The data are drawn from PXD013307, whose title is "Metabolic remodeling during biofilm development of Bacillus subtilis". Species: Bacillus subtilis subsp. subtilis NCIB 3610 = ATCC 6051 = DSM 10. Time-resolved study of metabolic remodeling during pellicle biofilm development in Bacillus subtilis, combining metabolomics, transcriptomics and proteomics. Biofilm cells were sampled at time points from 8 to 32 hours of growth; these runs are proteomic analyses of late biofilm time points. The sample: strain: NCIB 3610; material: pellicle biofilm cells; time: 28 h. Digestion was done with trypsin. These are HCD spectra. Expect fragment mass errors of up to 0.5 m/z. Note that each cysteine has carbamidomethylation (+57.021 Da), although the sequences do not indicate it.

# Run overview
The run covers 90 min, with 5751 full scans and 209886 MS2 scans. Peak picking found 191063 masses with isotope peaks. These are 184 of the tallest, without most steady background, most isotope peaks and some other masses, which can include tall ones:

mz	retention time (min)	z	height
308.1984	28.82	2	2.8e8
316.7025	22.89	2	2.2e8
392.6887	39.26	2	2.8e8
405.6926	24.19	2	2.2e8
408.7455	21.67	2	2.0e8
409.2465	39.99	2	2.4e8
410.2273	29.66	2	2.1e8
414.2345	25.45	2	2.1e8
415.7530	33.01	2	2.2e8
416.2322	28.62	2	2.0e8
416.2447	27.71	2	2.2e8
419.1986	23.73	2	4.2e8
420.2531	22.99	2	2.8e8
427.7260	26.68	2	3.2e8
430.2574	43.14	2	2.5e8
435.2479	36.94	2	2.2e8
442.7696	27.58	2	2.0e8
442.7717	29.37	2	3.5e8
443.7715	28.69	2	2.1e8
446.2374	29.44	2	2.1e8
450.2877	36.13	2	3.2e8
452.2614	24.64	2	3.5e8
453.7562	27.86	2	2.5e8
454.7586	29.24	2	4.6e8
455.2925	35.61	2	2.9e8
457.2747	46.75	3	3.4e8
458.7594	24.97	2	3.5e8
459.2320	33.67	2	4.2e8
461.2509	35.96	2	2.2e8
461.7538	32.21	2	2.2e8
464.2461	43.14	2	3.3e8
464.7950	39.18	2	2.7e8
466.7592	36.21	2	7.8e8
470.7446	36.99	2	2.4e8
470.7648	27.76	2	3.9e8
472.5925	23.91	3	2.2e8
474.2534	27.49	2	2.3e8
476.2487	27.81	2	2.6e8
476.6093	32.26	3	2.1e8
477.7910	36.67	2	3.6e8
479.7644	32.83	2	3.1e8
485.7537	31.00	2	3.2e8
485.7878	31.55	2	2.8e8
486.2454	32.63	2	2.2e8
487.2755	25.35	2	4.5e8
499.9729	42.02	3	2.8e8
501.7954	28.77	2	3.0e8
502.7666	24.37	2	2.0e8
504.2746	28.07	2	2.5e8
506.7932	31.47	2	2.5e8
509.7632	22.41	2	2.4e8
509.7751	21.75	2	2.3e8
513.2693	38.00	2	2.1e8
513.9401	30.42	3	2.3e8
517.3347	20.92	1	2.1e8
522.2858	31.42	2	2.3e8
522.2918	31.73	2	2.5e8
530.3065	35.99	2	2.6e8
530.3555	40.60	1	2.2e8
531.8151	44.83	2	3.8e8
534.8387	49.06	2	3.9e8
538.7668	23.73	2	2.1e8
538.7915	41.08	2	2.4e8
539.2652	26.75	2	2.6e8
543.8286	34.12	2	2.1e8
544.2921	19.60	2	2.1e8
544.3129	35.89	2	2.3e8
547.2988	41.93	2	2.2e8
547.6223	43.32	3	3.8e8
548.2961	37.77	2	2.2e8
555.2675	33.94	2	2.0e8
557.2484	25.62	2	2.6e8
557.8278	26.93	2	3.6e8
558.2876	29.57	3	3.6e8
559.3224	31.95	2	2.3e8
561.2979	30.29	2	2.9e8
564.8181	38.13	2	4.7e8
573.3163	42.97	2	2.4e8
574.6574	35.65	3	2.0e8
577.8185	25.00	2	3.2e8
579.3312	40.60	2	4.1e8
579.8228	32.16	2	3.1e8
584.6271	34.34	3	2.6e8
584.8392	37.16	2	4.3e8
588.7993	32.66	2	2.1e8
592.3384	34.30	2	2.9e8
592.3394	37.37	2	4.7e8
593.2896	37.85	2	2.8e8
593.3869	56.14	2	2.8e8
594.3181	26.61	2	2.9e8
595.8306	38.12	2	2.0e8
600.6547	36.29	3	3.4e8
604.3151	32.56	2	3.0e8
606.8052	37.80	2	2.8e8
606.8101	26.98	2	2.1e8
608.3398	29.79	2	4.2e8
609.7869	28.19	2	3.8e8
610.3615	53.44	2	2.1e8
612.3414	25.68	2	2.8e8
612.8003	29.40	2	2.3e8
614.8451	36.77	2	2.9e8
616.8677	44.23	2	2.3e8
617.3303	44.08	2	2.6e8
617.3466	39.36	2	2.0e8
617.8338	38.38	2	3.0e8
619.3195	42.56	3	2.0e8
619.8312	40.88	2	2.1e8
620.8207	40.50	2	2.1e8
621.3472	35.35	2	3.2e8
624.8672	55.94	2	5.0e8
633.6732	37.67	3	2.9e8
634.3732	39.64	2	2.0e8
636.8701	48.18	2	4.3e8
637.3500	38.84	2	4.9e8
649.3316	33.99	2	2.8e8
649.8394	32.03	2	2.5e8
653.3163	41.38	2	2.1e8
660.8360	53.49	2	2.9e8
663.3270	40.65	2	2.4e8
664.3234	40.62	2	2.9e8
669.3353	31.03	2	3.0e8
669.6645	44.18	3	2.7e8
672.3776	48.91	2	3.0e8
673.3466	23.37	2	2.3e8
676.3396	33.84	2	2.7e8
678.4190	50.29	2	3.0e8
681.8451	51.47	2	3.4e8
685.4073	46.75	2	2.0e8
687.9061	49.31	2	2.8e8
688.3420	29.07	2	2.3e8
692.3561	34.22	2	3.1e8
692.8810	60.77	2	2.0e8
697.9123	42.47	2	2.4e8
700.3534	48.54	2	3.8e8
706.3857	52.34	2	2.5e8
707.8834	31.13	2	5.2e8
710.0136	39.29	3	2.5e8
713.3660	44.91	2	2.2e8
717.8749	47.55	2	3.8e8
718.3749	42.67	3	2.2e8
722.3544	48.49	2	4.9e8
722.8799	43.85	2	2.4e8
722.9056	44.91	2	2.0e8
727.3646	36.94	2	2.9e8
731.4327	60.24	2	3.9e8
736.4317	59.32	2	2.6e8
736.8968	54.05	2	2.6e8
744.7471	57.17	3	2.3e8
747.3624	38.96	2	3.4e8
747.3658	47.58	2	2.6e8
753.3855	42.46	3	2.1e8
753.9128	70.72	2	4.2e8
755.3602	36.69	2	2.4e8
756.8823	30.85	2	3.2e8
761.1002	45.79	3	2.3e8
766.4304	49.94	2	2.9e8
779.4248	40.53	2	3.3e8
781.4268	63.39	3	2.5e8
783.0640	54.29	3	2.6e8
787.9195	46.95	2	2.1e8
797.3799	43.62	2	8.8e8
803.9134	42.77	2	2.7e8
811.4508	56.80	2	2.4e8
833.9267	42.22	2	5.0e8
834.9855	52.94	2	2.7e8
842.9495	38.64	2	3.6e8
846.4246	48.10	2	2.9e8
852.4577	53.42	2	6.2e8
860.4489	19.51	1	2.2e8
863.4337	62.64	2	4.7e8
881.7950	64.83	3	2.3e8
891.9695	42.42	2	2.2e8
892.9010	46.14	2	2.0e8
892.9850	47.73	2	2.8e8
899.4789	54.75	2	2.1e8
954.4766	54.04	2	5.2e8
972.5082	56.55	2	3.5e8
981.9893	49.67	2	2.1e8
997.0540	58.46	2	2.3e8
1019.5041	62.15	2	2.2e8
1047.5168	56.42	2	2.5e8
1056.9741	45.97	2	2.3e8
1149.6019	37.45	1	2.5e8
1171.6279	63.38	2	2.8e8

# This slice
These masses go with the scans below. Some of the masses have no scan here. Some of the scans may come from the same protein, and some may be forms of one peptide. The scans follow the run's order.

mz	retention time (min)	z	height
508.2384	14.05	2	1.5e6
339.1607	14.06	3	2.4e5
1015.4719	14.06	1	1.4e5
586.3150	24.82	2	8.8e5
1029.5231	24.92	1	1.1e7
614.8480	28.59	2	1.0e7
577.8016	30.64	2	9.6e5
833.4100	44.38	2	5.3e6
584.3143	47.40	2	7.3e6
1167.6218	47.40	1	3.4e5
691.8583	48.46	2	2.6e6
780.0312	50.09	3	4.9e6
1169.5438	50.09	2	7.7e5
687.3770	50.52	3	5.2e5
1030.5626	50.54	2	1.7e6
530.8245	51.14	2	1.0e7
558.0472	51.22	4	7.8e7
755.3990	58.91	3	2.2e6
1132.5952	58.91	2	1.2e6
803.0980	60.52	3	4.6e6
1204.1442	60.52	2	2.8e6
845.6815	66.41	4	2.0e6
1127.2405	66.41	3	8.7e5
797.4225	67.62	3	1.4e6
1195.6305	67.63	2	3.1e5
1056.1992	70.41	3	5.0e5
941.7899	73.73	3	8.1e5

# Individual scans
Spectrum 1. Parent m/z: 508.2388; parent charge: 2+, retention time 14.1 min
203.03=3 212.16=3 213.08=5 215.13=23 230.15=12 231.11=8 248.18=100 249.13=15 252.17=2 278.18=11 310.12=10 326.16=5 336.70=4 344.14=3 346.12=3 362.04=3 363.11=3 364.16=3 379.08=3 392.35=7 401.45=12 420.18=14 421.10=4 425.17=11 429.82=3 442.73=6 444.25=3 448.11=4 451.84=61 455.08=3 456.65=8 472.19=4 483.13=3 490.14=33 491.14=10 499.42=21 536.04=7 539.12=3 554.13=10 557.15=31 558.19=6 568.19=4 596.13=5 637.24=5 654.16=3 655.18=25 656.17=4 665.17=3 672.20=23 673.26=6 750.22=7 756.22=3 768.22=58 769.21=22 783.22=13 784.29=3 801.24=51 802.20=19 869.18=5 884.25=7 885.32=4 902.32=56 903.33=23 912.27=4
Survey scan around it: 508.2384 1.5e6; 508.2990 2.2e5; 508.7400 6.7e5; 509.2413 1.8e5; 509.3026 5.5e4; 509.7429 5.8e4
Interpretation: ITEDHGDTK
Probability correct: 0.99
Protein: Putative sugar kinase YoaC (yoaC, O34861)
Annotation:
215.13	b2
230.15	y2-H2O
248.18	y2
326.16	b3-H2O
344.14	b3
346.12	y3-NH3
363.11	y3
401.45	y7++
420.18	y4
421.10	y4 13C
451.84	y8++
499.42	precursor-H2O++
539.12	y5-H2O
557.15	y5
558.19	y5 13C
568.19	a5
596.13	b5
654.16	y6-H2O
655.18	y6-NH3
656.17	y6-NH3 13C
672.20	y6
673.26	y6 13C
750.22	b7-H2O
768.22	b7
769.21	b7 13C
783.22	y7-H2O
801.24	y7
802.20	y7 13C
884.25	y8-H2O
902.32	y8
903.33	y8 13C

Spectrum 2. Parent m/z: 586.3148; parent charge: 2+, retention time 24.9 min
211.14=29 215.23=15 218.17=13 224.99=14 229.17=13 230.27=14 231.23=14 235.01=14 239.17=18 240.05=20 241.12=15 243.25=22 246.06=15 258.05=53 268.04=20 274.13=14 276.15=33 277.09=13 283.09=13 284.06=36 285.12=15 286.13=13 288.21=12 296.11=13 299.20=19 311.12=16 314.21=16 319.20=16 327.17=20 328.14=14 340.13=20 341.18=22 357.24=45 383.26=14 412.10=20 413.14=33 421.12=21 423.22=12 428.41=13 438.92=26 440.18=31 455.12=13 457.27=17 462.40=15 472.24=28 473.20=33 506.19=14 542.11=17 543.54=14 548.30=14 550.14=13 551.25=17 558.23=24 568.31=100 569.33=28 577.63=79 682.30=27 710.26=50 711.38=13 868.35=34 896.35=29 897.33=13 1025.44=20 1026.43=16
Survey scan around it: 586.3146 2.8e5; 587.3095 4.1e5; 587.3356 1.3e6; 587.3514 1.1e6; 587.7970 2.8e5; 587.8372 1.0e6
Interpretation: QRQPSLWEK
Probability correct: 0.95
Protein: Putative sugar kinase YoaC (yoaC, O34861)
Annotation:
268.04	b2-NH3
276.15	y2
288.21	y4++
413.14	b3
558.23	y4-NH3
577.63	precursor-H2O++
710.26	b6
711.38	b6 13C
896.35	b7
897.33	b7 13C
1025.44	b8
1026.43	b8 13C

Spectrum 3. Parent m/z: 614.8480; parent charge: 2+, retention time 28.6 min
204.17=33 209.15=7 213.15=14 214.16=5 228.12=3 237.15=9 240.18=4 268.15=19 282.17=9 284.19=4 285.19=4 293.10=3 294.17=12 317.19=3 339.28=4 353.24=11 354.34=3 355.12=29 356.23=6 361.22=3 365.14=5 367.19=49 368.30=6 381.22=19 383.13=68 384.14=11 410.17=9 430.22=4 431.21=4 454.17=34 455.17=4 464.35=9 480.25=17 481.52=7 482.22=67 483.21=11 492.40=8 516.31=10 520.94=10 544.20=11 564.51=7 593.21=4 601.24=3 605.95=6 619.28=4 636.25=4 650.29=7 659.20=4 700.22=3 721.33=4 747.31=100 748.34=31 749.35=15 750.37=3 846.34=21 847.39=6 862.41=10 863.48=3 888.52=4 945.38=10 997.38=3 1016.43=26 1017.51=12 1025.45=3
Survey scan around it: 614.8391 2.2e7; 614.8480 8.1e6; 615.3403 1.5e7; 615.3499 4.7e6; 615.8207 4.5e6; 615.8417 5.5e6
Interpretation: VIAGGGDTQLAVK
Probability correct: 0.90
Protein: Putative sugar kinase YoaC (yoaC, O34861)
Annotation:
213.15	b2
228.12	y2-H2O
284.19	b3
317.19	y3
430.22	y4
464.35	y10-H2O++
605.95	precursor-H2O++
659.20	y6
888.52	y9
945.38	y10
1016.43	y11
1017.51	y11 13C

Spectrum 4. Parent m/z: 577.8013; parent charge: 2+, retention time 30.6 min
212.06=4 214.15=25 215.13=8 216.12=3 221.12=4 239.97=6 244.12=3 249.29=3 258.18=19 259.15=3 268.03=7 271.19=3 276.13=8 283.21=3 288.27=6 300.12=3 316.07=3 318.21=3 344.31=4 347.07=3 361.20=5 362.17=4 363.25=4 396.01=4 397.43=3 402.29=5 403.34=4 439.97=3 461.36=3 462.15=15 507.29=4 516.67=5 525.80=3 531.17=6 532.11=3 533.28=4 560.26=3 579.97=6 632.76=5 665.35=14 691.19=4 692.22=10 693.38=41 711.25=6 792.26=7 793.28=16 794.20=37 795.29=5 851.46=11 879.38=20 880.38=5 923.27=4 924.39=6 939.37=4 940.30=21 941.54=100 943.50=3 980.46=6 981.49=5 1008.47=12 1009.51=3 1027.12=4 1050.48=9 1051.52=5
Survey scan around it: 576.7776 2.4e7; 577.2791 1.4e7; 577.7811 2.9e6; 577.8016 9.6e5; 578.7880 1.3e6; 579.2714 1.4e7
Against scan 2, this peptide measures about 17.03 Da lighter. Shared peaks include that scan's y2. Shifted by that mass: scan 2's b6 to 693.38, b7 to 879.38, b8 to 1008.47.
Interpretation: (pyro)-QRQPSLWEK
Probability correct: 0.98
Protein: Putative sugar kinase YoaC (yoaC, O34861)
Annotation:
258.18	y2-H2O
268.03	b2
276.13	y2
462.15	y3
665.35	a6
693.38	b6
851.46	a7
879.38	b7
880.38	b7 13C
980.46	a8
1008.47	b8
1009.51	b8 13C

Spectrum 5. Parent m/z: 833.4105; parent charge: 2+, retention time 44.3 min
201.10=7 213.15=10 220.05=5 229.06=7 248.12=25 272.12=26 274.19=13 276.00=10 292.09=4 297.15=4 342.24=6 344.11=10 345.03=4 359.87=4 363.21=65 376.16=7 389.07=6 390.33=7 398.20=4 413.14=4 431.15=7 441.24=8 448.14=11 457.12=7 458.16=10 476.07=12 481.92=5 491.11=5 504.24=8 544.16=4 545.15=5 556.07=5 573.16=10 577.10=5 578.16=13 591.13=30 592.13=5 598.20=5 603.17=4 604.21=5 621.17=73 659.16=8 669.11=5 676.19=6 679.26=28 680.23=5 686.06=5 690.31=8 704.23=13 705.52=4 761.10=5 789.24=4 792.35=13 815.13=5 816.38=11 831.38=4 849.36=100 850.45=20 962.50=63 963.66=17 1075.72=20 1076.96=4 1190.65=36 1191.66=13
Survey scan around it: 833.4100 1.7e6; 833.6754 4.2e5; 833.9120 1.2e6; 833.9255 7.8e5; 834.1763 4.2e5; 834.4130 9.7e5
Interpretation: SCDIDIIGLTSTSQR
Probability correct: 0.99
Protein: Putative sugar kinase YoaC (yoaC, O34861)
Annotation:
220.05	a2
248.12	b2
363.21	b3
448.14	a4
458.16	b4-H2O
476.07	b4
491.11	y4
573.16	b5-H2O
578.16	y5
591.13	b5
592.13	b5 13C
676.19	a6
679.26	y6
680.23	y6 13C
704.23	b6
792.35	y7
831.38	y8-H2O
849.36	y8
850.45	y8 13C
962.50	y9
963.66	y9 13C
1075.72	y10
1190.65	y11
1191.66	y11 13C

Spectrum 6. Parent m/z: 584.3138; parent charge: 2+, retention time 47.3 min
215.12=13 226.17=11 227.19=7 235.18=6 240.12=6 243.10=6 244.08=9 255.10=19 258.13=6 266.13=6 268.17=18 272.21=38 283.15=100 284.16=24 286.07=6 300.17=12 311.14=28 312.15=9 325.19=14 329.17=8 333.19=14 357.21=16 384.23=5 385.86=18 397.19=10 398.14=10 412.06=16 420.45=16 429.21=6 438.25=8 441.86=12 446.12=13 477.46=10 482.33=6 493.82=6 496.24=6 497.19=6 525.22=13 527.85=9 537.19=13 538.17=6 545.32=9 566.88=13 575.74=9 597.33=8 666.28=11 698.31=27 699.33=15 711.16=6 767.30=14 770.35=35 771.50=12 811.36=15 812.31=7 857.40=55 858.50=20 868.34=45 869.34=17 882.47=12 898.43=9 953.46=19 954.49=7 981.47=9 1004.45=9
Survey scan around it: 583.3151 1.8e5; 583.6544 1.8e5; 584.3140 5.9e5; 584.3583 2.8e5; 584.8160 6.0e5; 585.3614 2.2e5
Interpretation: YFSPQVLWK
Probability correct: 0.99
Protein: Putative sugar kinase YoaC (yoaC, O34861)
Annotation:
283.15	a2
311.14	b2
333.19	y2
385.86	y6++
446.12	y3
493.82	y8-H2O++
545.32	y4
770.35	y6
771.50	y6 13C
857.40	y7
858.50	y7 13C
1004.45	y8 or b8-NH3

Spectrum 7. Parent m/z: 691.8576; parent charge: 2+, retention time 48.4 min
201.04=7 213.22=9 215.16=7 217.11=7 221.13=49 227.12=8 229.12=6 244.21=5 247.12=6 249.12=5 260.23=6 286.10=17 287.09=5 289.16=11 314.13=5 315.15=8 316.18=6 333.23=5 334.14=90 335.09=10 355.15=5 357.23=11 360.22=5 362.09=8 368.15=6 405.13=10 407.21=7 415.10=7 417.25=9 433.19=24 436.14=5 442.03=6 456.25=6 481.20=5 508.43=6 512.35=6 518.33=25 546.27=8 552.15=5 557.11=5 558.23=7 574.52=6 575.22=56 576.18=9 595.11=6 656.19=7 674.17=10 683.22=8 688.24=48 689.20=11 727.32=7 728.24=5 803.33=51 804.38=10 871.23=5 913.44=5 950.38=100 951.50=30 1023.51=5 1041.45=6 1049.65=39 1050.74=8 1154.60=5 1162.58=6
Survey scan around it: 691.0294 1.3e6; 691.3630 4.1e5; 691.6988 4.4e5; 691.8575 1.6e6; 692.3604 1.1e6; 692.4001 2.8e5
Interpretation: GYLVFDIGTGNAR
Probability correct: 0.99
Protein: Putative sugar kinase YoaC (yoaC, O34861)
Annotation:
221.13	b2
229.12	y2-NH3
334.14	b3
360.22	y3
405.13	a4
415.10	b4-H2O
417.25	y4
433.19	b4
518.33	y5
552.15	a5
557.11	y6-H2O
558.23	y6-NH3
575.22	y6
576.18	y6 13C
688.24	y7
689.20	y7 13C
803.33	y8
804.38	y8 13C
950.38	y9
951.50	y9 13C
1023.51	b10
1049.65	y10
1050.74	y10 13C
1162.58	y11

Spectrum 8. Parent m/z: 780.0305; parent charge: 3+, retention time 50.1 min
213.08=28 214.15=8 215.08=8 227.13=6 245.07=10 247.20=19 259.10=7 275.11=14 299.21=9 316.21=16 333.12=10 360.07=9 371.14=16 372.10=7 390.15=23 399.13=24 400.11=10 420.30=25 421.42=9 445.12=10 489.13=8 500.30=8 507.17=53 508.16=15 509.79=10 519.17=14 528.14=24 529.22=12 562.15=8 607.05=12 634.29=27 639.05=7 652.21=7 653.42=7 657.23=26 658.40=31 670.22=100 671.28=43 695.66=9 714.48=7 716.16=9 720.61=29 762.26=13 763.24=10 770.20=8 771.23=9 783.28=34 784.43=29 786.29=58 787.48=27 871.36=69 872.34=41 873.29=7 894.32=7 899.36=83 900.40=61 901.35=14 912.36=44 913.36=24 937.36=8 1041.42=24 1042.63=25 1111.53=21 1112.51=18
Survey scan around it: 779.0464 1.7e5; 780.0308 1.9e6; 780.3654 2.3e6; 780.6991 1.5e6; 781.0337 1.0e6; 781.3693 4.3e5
Interpretation: GREWEAGIPDWEEIYSSTGR
Probability correct: 0.99
Protein: Putative sugar kinase YoaC (yoaC, O34861)
Annotation:
333.12	y3
420.30	y4
421.42	y4 13C
489.13	y5-H2O
507.17	y5
508.16	y5 13C
652.21	y6-H2O
658.40	b5
670.22	y6
671.28	y6 13C
720.61	y12++
783.28	y7
786.29	b7
787.48	b7 13C
871.36	a8
894.32	y8-H2O
899.36	b8
900.40	b8 13C
912.36	y8
913.36	y8 13C
1041.42	y9
1111.53	b10
1112.51	b10 13C

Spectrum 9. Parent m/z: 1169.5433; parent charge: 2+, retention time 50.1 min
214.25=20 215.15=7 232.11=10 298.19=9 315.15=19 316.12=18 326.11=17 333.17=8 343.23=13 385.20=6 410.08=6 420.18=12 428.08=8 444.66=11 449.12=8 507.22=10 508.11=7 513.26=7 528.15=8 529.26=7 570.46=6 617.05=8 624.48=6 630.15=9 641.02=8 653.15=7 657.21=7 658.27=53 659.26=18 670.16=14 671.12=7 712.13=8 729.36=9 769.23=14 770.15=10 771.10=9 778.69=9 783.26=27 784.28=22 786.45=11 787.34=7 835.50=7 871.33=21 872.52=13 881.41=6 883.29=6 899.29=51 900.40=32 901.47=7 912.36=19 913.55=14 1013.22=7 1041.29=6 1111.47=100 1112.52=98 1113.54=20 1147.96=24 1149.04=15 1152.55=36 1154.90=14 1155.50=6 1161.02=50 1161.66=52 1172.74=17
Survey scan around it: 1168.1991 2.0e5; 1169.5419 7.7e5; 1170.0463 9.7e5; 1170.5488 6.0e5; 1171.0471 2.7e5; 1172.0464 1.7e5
The same neutral mass as scan 8, at another charge and at about the same time. The peaks in common include that scan's b10, y3, y4, y5, y6, y7, y8 and y9.
Interpretation: GREWEAGIPDWEEIYSSTGR
Probability correct: 0.99
Protein: Putative sugar kinase YoaC (yoaC, O34861)
Annotation:
214.25	b2
232.11	y2
315.15	a3 or y3-H2O
326.11	b3-NH3
333.17	y3
343.23	b3
420.18	y4
507.22	y5
630.15	a5
653.15	y6-NH3
658.27	b5
659.26	b5 13C
670.16	y6
671.12	y6 13C
712.13	b6-NH3
729.36	b6
769.23	b7-NH3
783.26	y7
786.45	b7
787.34	b7 13C
871.33	a8
881.41	b8-H2O
899.29	b8
900.40	b8 13C
912.36	y8
913.55	y8 13C
1041.29	y9
1111.47	b10

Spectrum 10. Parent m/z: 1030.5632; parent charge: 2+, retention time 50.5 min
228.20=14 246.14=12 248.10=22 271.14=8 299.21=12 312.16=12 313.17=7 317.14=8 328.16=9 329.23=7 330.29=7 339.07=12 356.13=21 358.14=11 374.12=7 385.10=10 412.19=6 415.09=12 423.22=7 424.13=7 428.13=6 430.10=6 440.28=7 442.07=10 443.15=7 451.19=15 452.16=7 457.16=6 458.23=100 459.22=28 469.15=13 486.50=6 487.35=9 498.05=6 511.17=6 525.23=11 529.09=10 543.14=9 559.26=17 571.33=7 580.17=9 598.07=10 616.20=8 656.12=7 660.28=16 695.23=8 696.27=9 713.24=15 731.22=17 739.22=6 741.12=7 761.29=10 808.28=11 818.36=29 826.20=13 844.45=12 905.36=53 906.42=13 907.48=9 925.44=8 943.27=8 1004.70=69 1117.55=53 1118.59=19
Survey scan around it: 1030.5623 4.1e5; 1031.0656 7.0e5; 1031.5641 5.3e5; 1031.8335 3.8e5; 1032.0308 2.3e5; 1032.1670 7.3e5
Interpretation: STGAGLEDIVIVSGTTTPITK
Probability correct: 0.99
Protein: Putative sugar kinase YoaC (yoaC, O34861)
Annotation:
246.14	b3
248.10	y2
317.14	b4
356.13	b5-H2O
374.12	b5
440.28	y4-H2O
458.23	y4
469.15	b6-H2O
559.26	y5
616.20	b7
660.28	y6
713.24	b8-H2O
731.22	b8
761.29	y7
818.36	y8
844.45	b9 or y16++
905.36	y9
906.42	y9 13C
925.44	b10-H2O
943.27	b10
1004.70	y10
1117.55	y11
1118.59	y11 13C

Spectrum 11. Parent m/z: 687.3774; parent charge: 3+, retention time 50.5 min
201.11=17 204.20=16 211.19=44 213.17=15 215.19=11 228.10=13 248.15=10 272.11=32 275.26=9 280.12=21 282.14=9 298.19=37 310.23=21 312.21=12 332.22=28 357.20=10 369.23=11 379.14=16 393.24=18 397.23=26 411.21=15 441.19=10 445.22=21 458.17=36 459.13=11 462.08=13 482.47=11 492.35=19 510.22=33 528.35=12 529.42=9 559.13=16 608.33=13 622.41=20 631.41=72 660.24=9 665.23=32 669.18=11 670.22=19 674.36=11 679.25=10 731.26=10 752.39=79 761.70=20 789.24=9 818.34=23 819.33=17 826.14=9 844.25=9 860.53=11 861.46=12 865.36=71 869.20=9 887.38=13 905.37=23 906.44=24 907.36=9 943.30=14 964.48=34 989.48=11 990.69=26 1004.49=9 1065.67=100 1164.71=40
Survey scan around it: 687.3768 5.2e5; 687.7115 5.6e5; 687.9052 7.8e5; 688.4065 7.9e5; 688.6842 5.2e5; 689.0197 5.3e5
Same neutral mass as scan 10, at another charge and at about the same time. Shared peaks include that scan's b8, b10, y2, y4, y6, y8, y9 and y10.
Interpretation: STGAGLEDIVIVSGTTTPITK
Probability correct: 0.99
Protein: Putative sugar kinase YoaC (yoaC, O34861)
Annotation:
228.10	b3-H2O
248.15	y2
280.12	y5++
441.19	y4-NH3
458.17	y4
459.13	y4 13C
559.13	y5 or y11++
660.24	y6
665.23	y13++
731.26	b8
818.34	y8
844.25	b9 or y16++
887.38	y9-H2O
905.37	y9
943.30	b10
1004.49	y10

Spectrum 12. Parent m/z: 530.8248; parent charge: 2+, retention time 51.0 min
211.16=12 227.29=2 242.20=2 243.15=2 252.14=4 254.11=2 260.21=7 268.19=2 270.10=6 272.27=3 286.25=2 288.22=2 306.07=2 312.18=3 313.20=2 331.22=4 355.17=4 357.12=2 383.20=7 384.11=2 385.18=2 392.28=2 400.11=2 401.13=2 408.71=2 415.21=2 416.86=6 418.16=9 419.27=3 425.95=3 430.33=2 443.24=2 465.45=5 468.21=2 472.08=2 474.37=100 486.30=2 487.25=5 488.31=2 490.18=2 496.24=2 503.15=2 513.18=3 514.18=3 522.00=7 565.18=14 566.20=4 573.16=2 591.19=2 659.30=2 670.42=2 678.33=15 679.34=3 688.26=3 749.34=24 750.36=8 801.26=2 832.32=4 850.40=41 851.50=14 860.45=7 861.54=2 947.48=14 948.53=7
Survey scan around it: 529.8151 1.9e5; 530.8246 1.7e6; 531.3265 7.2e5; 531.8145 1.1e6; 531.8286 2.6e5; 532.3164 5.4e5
Interpretation: LPTALFSALK
Probability correct: 0.99
Protein: Putative sugar kinase YoaC (yoaC, O34861)
Annotation:
211.16	b2
243.15	y2-NH3
260.21	y2
312.18	b3
331.22	y3
355.17	a4
383.20	b4
384.11	b4 13C
401.13	y4-NH3
418.16	y4
419.27	y4 13C
474.37	y9++
496.24	b5
565.18	y5
566.20	y5 13C
678.33	y6
679.34	y6 13C
749.34	y7
750.36	y7 13C
801.26	b8
850.40	y8
851.50	y8 13C
947.48	y9
948.53	y9 13C

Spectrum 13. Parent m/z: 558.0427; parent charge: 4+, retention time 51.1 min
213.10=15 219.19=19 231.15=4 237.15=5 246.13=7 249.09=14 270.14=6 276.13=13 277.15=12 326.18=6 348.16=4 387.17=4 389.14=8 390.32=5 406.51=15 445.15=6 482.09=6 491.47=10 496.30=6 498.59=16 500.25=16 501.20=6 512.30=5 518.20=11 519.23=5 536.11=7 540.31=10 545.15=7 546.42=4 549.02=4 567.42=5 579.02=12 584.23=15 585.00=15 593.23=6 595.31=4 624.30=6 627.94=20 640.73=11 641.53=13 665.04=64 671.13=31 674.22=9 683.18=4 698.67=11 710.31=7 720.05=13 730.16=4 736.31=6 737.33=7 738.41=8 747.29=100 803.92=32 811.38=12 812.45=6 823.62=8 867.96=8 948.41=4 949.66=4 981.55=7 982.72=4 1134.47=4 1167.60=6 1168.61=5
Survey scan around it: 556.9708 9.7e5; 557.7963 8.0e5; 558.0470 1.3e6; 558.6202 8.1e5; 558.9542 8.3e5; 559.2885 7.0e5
Interpretation: unknown

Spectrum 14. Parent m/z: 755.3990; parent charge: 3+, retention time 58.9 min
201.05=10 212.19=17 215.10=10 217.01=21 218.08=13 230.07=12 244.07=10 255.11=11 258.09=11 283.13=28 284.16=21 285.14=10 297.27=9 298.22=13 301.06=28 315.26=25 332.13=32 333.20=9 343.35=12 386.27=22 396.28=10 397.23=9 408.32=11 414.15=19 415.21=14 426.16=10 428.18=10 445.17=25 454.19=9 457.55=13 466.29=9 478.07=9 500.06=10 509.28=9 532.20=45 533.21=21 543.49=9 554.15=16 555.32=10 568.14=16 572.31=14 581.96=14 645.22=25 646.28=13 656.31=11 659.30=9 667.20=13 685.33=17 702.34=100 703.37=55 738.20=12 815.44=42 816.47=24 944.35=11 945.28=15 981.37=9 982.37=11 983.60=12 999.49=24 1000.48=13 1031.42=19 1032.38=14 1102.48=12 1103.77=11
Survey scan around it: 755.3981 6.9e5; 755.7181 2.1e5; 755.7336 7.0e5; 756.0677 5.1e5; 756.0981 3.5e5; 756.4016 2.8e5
Interpretation: AGTAIGTIANEYASELGLSINAK
Probability correct: 0.99
Protein: Putative sugar kinase YoaC (yoaC, O34861)
Annotation:
201.05	y2-NH3
218.08	y2
230.07	b3
301.06	b4
332.13	y3
408.32	y8++
414.15	b5
428.18	y4-NH3
445.17	y4
532.20	y5
533.21	y5 13C
572.31	b7
581.96	b12++
645.22	y6
646.28	y6 13C
685.33	b8
702.34	y7
703.37	y7 13C
815.44	y8
816.47	y8 13C
944.35	y9
982.37	y19++ or b11-NH3
999.49	b11
1000.48	b11 13C
1031.42	y10
1032.38	y10 13C
1102.48	y11

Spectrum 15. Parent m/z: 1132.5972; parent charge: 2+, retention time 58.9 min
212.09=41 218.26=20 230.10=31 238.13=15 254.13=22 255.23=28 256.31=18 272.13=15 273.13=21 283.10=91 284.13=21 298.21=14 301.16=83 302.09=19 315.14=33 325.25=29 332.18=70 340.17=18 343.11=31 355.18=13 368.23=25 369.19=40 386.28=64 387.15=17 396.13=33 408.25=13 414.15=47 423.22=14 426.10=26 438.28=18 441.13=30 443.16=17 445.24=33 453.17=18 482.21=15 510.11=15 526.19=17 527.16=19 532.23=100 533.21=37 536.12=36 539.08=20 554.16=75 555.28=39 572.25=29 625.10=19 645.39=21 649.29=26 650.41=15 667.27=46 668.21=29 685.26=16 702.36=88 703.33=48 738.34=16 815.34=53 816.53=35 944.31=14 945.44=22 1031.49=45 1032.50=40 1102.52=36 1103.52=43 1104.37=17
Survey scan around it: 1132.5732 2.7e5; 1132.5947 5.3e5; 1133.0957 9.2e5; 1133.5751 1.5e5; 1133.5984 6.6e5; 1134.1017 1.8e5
Same neutral mass as scan 14, in a different charge state and at about the same time. Recurring here: scan 14's y3, y4, y5, y6, y7, y8, y10 and y11.
Interpretation: AGTAIGTIANEYASELGLSINAK
Probability correct: 0.99
Protein: Putative sugar kinase YoaC (yoaC, O34861)
Annotation:
212.09	b3-H2O
230.10	b3
273.13	a4
283.10	b4-H2O
301.16	b4
332.18	y3
396.13	b5-H2O
414.15	b5
443.16	a6
445.24	y4
453.17	b6-H2O
532.23	y5
533.21	y5 13C
554.16	b7-H2O
572.25	b7
645.39	y6
667.27	b8-H2O
685.26	b8
702.36	y7
703.33	y7 13C
738.34	b9-H2O
815.34	y8
816.53	y8 13C
1031.49	y10
1102.52	y11

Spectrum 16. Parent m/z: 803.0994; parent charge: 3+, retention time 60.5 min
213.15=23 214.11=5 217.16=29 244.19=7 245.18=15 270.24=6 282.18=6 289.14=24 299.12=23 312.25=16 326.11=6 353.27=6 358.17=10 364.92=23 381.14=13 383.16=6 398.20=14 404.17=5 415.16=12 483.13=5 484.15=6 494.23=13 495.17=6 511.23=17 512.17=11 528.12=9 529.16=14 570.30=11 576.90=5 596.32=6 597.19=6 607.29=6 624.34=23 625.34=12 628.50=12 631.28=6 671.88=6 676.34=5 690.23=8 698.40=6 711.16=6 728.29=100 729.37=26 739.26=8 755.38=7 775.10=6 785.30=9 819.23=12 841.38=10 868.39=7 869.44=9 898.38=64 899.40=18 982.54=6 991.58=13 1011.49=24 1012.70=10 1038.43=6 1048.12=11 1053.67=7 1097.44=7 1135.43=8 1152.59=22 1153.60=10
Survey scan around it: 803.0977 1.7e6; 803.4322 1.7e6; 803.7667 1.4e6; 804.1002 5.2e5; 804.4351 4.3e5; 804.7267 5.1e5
Interpretation: QGIVLIDQNGNPFLGLPNIDNR
Probability correct: 0.99
Protein: Putative sugar kinase YoaC (yoaC, O34861)
Annotation:
282.18	b3-NH3
289.14	y2
299.12	b3
364.92	y6++
381.14	b4-NH3
398.20	b4
404.17	y3
494.23	b5-NH3
495.17	b5-NH3 13C
511.23	b5
576.90	b11++
596.32	a6
607.29	b6-NH3
624.34	b6
628.50	y11++
631.28	y5
676.34	y12-H2O++
728.29	y6
729.37	y6 13C
739.26	b7
755.38	b14++
841.38	y7
898.38	y8
899.40	y8 13C
1011.49	y9
1038.43	b10
1152.59	b11
1153.60	b11 13C

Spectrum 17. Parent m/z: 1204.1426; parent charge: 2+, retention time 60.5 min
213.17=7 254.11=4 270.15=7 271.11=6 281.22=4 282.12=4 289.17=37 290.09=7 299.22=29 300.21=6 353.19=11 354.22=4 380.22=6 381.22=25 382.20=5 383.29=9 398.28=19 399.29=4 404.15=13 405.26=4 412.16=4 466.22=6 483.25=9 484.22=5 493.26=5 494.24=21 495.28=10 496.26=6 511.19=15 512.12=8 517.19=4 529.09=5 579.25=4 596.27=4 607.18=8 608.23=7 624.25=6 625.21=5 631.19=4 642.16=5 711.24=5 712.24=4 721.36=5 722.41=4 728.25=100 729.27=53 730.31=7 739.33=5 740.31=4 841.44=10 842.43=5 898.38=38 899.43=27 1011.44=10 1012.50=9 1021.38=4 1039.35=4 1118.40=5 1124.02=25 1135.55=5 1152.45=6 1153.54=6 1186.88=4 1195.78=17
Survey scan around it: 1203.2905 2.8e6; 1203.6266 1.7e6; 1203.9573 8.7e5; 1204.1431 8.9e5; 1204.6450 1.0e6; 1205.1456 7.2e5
The same neutral mass as scan 16, in a different charge state and at about the same time. Shared peaks include that scan's b11, y2, y3, y5, y6, y7, y8 and y9.
Interpretation: QGIVLIDQNGNPFLGLPNIDNR
Probability correct: 0.99
Protein: Putative sugar kinase YoaC (yoaC, O34861)
Annotation:
281.22	b3-H2O
289.17	y2
299.22	b3
380.22	b4-H2O
381.22	b4-NH3
382.20	b4-NH3 13C
398.28	b4
399.29	b4 13C
404.15	y3
405.26	y3 13C
483.25	a5
493.26	b5-H2O
494.24	b5-NH3
511.19	b5
517.19	y4
596.27	a6
607.18	b6-NH3
624.25	b6
631.19	y5
721.36	b7-H2O
728.25	y6
729.27	y6 13C
739.33	b7
841.44	y7
842.43	y7 13C
898.38	y8
899.43	y8 13C
1011.44	y9
1021.38	b10-NH3
1135.55	b11-NH3
1152.45	b11

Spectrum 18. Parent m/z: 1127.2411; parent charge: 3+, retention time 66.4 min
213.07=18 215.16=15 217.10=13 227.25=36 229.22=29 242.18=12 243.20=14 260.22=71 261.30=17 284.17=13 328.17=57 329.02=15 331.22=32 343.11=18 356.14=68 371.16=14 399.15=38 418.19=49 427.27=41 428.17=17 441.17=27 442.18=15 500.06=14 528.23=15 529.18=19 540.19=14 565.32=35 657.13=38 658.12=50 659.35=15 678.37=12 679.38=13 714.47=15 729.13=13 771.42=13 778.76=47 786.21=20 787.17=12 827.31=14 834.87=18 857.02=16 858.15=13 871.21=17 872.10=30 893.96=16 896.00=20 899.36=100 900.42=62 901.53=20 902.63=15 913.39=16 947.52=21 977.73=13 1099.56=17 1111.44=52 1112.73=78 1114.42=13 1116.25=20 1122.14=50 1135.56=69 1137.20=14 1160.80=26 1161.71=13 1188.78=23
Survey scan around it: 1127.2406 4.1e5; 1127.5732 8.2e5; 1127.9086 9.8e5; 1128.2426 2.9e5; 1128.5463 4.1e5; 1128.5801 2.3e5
Against scan 9, the neutral mass is about 1041.63 Da heavier. Shared peaks include scan 9's b3, b5, b7, b8 and b10.
Interpretation: GREWEAGIPDWEEIYSSTGRLPTALFSALK
Probability correct: 0.99
Protein: Putative sugar kinase YoaC (yoaC, O34861)
Annotation:
242.18	y2-H2O
260.22	y2
331.22	y3
343.11	b3
418.19	y4
529.18	b4
565.32	y5
658.12	b5
678.37	y6
778.76	b13++
786.21	b7
787.17	b7 13C
834.87	b14++
899.36	b8
900.42	b8 13C
947.52	y9
977.73	y18++
1111.44	b10
1135.56	y20++
1160.80	b20++

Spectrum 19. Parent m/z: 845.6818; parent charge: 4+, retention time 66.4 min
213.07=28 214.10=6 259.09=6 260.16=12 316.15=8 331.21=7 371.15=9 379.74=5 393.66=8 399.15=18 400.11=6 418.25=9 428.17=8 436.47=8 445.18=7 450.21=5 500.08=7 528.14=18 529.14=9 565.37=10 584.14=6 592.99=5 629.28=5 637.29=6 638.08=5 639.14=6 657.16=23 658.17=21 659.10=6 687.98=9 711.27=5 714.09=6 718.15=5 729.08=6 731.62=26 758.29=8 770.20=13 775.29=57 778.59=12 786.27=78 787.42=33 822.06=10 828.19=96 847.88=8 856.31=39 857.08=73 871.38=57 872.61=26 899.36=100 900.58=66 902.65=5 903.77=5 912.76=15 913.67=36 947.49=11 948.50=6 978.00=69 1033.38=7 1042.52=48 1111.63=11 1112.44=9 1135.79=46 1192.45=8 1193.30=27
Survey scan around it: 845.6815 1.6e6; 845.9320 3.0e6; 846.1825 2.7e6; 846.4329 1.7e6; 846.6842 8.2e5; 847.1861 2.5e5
The same neutral mass as scan 18, at another charge and at about the same time. Shared peaks include scan 18's b10, b13++, y2, y3, y4, y5, y9 and y18++.
Interpretation: GREWEAGIPDWEEIYSSTGRLPTALFSALK
Probability correct: 0.99
Protein: Putative sugar kinase YoaC (yoaC, O34861)
Annotation:
260.16	y2
331.21	y3
393.66	b7++
418.25	y4
450.21	b8++
565.37	y5
637.29	y12++
687.98	y13++
711.27	b6-H2O
729.08	b6
731.62	y14++
758.29	a7
775.29	y15++
778.59	b13++
786.27	b7
787.42	b7 13C
828.19	y22+++
847.88	y16-NH3++ or y16-H2O++
856.31	y16++
899.36	b8
912.76	y17++
947.49	y9
948.50	y9 13C
978.00	y18++
1042.52	y19++
1111.63	b10
1112.44	b10 13C
1192.45	y21++

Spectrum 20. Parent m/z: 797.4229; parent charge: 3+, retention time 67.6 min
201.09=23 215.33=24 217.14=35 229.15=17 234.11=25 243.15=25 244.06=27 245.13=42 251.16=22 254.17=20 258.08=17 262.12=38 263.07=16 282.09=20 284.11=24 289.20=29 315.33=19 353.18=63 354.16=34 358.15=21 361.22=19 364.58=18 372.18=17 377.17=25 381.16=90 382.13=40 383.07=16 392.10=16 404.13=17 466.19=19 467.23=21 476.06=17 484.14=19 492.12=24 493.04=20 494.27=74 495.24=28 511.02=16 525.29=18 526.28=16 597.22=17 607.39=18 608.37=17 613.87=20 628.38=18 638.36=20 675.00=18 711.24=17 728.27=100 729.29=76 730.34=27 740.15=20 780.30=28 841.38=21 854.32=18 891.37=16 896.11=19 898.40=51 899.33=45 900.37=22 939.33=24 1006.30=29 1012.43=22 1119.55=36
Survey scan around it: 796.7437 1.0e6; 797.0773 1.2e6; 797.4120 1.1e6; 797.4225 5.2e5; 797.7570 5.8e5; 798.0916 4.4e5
Against scan 17, this peptide measures about 17.02 Da lighter. The peaks in common include scan 17's y2, y3, y6, y7 and y8. Shifted by that mass: scan 17's b3 to 282.09, b4 to 381.16, b5 to 494.27, b6 to 607.39.
Interpretation: (pyro)-QGIVLIDQNGNPFLGLPNIDNR
Probability correct: 0.90
Protein: Putative sugar kinase YoaC (yoaC, O34861)
Annotation:
254.17	a3
282.09	b3
289.20	y2
353.18	a4
381.16	b4
404.13	y3
494.27	b5
495.24	b5 13C
607.39	b6
628.38	y11++
728.27	y6
841.38	y7
898.40	y8

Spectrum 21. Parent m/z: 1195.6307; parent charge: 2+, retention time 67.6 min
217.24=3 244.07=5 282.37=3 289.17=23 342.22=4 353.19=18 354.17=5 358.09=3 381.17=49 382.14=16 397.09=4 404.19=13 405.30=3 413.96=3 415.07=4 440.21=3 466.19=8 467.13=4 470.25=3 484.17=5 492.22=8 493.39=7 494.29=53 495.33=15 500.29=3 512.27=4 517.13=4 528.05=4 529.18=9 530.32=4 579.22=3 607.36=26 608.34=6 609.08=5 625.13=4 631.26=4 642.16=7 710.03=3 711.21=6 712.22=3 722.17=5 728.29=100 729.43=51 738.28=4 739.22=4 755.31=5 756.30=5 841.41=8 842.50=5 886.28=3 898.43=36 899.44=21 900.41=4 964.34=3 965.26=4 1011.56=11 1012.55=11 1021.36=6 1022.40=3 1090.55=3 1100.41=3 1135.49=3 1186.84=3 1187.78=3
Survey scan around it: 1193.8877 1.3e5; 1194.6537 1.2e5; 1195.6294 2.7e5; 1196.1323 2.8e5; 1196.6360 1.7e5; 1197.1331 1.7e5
Same neutral mass as scan 20, at another charge and at about the same time. Recurring here: scan 20's b4, b5, b6, y2, y3, y6, y7 and y8.
Interpretation: (pyro)-QGIVLIDQNGNPFLGLPNIDNR
Probability correct: 0.99
Protein: Putative sugar kinase YoaC (yoaC, O34861)
Annotation:
289.17	y2
353.19	a4
381.17	b4
382.14	b4 13C
404.19	y3
405.30	y3 13C
466.19	a5
494.29	b5
495.33	b5 13C
500.29	y4-NH3
517.13	y4
607.36	b6
608.34	b6 13C
631.26	y5
728.29	y6
729.43	y6 13C
841.41	y7
842.50	y7 13C
898.43	y8
899.44	y8 13C
1011.56	y9
1135.49	b11

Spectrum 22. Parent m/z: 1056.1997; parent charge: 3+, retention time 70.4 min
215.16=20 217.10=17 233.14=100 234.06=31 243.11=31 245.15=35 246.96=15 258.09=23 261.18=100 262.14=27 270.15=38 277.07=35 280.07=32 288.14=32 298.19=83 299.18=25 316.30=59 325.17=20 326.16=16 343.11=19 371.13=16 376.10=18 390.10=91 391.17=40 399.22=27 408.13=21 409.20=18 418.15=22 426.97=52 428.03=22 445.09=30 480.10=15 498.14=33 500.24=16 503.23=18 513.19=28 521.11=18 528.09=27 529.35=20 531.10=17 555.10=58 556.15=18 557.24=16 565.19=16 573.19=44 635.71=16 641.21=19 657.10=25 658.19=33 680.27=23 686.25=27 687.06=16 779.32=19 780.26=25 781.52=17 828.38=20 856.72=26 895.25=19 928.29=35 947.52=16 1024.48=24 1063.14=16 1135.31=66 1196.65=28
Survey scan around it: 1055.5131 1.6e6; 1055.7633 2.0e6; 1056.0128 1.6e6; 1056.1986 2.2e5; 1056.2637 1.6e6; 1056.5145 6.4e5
Relative to scan 19, this peptide measures about 213.12 Da lighter. Shared peaks include that scan's y4, y5, y9 and y16++. Moved by the same mass: scan 19's b7 to 573.19 (b5 here), b8 to 686.25 (b6 here).
Interpretation: EWEAGIPDWEEIYSSTGRLPTALFSALK
Probability correct: 0.90
Protein: Putative sugar kinase YoaC (yoaC, O34861)
Annotation:
288.14	a2
316.30	b2
418.15	y4
445.09	b3
498.14	b4-H2O
555.10	b5-H2O
556.15	b5-H2O 13C
565.19	y5
573.19	b5
686.25	b6
687.06	b6 13C
856.72	y16++
947.52	y9
1135.31	y20++

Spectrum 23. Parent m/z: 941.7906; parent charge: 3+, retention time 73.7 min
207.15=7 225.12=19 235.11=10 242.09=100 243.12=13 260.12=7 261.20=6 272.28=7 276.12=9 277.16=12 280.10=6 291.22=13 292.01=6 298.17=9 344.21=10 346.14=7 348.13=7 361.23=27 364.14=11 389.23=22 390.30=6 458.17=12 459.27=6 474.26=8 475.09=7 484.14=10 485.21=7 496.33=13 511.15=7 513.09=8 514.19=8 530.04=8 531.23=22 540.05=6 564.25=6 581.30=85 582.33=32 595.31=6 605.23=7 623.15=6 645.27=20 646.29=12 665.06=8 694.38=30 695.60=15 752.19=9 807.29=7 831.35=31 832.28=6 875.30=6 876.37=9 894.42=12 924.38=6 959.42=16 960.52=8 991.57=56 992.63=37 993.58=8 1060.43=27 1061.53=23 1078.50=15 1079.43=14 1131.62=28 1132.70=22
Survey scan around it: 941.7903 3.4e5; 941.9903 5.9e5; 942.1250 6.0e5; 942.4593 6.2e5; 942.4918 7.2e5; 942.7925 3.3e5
Interpretation: QNTWSEEMCDIFGFSPSILPPLVR
Probability correct: 0.90
Protein: Putative sugar kinase YoaC (yoaC, O34861)
Annotation:
225.12	b2-H2O
291.22	y5++
344.21	b3
484.14	y4
496.33	y9++
513.09	b4-NH3
530.04	b4
564.25	y5-NH3
581.30	y5
582.33	y5 13C
694.38	y6
875.30	b7
894.42	y8
991.57	y9
992.63	y9 13C
1078.50	y10

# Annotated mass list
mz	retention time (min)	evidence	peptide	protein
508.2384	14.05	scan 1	ITEDHGDTK	yoaC
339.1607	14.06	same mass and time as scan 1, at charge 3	ITEDHGDTK	yoaC
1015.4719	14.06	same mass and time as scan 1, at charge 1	ITEDHGDTK	yoaC
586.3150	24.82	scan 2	QRQPSLWEK	yoaC
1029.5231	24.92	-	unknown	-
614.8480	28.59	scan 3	VIAGGGDTQLAVK	yoaC
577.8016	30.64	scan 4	(pyro)-QRQPSLWEK	yoaC
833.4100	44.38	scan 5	SCDIDIIGLTSTSQR	yoaC
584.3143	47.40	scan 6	YFSPQVLWK	yoaC
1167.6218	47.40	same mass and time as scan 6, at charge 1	YFSPQVLWK	yoaC
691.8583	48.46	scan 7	GYLVFDIGTGNAR	yoaC
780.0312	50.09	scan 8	GREWEAGIPDWEEIYSSTGR	yoaC
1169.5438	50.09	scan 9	GREWEAGIPDWEEIYSSTGR	yoaC
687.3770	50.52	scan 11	STGAGLEDIVIVSGTTTPITK	yoaC
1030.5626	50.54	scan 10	STGAGLEDIVIVSGTTTPITK	yoaC
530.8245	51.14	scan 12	LPTALFSALK	yoaC
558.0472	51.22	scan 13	unknown	-
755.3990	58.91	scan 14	AGTAIGTIANEYASELGLSINAK	yoaC
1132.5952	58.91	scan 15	AGTAIGTIANEYASELGLSINAK	yoaC
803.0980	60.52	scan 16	QGIVLIDQNGNPFLGLPNIDNR	yoaC
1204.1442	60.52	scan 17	QGIVLIDQNGNPFLGLPNIDNR	yoaC
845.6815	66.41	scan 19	GREWEAGIPDWEEIYSSTGRLPTALFSALK	yoaC
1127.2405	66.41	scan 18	GREWEAGIPDWEEIYSSTGRLPTALFSALK	yoaC
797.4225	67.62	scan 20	(pyro)-QGIVLIDQNGNPFLGLPNIDNR	yoaC
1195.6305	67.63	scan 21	(pyro)-QGIVLIDQNGNPFLGLPNIDNR	yoaC
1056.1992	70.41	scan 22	EWEAGIPDWEEIYSSTGRLPTALFSALK	yoaC
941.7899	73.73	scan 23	QNTWSEEMCDIFGFSPSILPPLVR	yoaC

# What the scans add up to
- Scans 1, 2, 3, 4, 5, 6, 7, 8, 9, 10, 11, 12, 14, 15, 16, 17, 18, 19, 20, 21, 22 and 23: 14 peptides of Putative sugar kinase YoaC (yoaC, O34861). These scans cover residues 6-18, 49-57, 70-136, 142-150 and 186-275 of its 487 residues.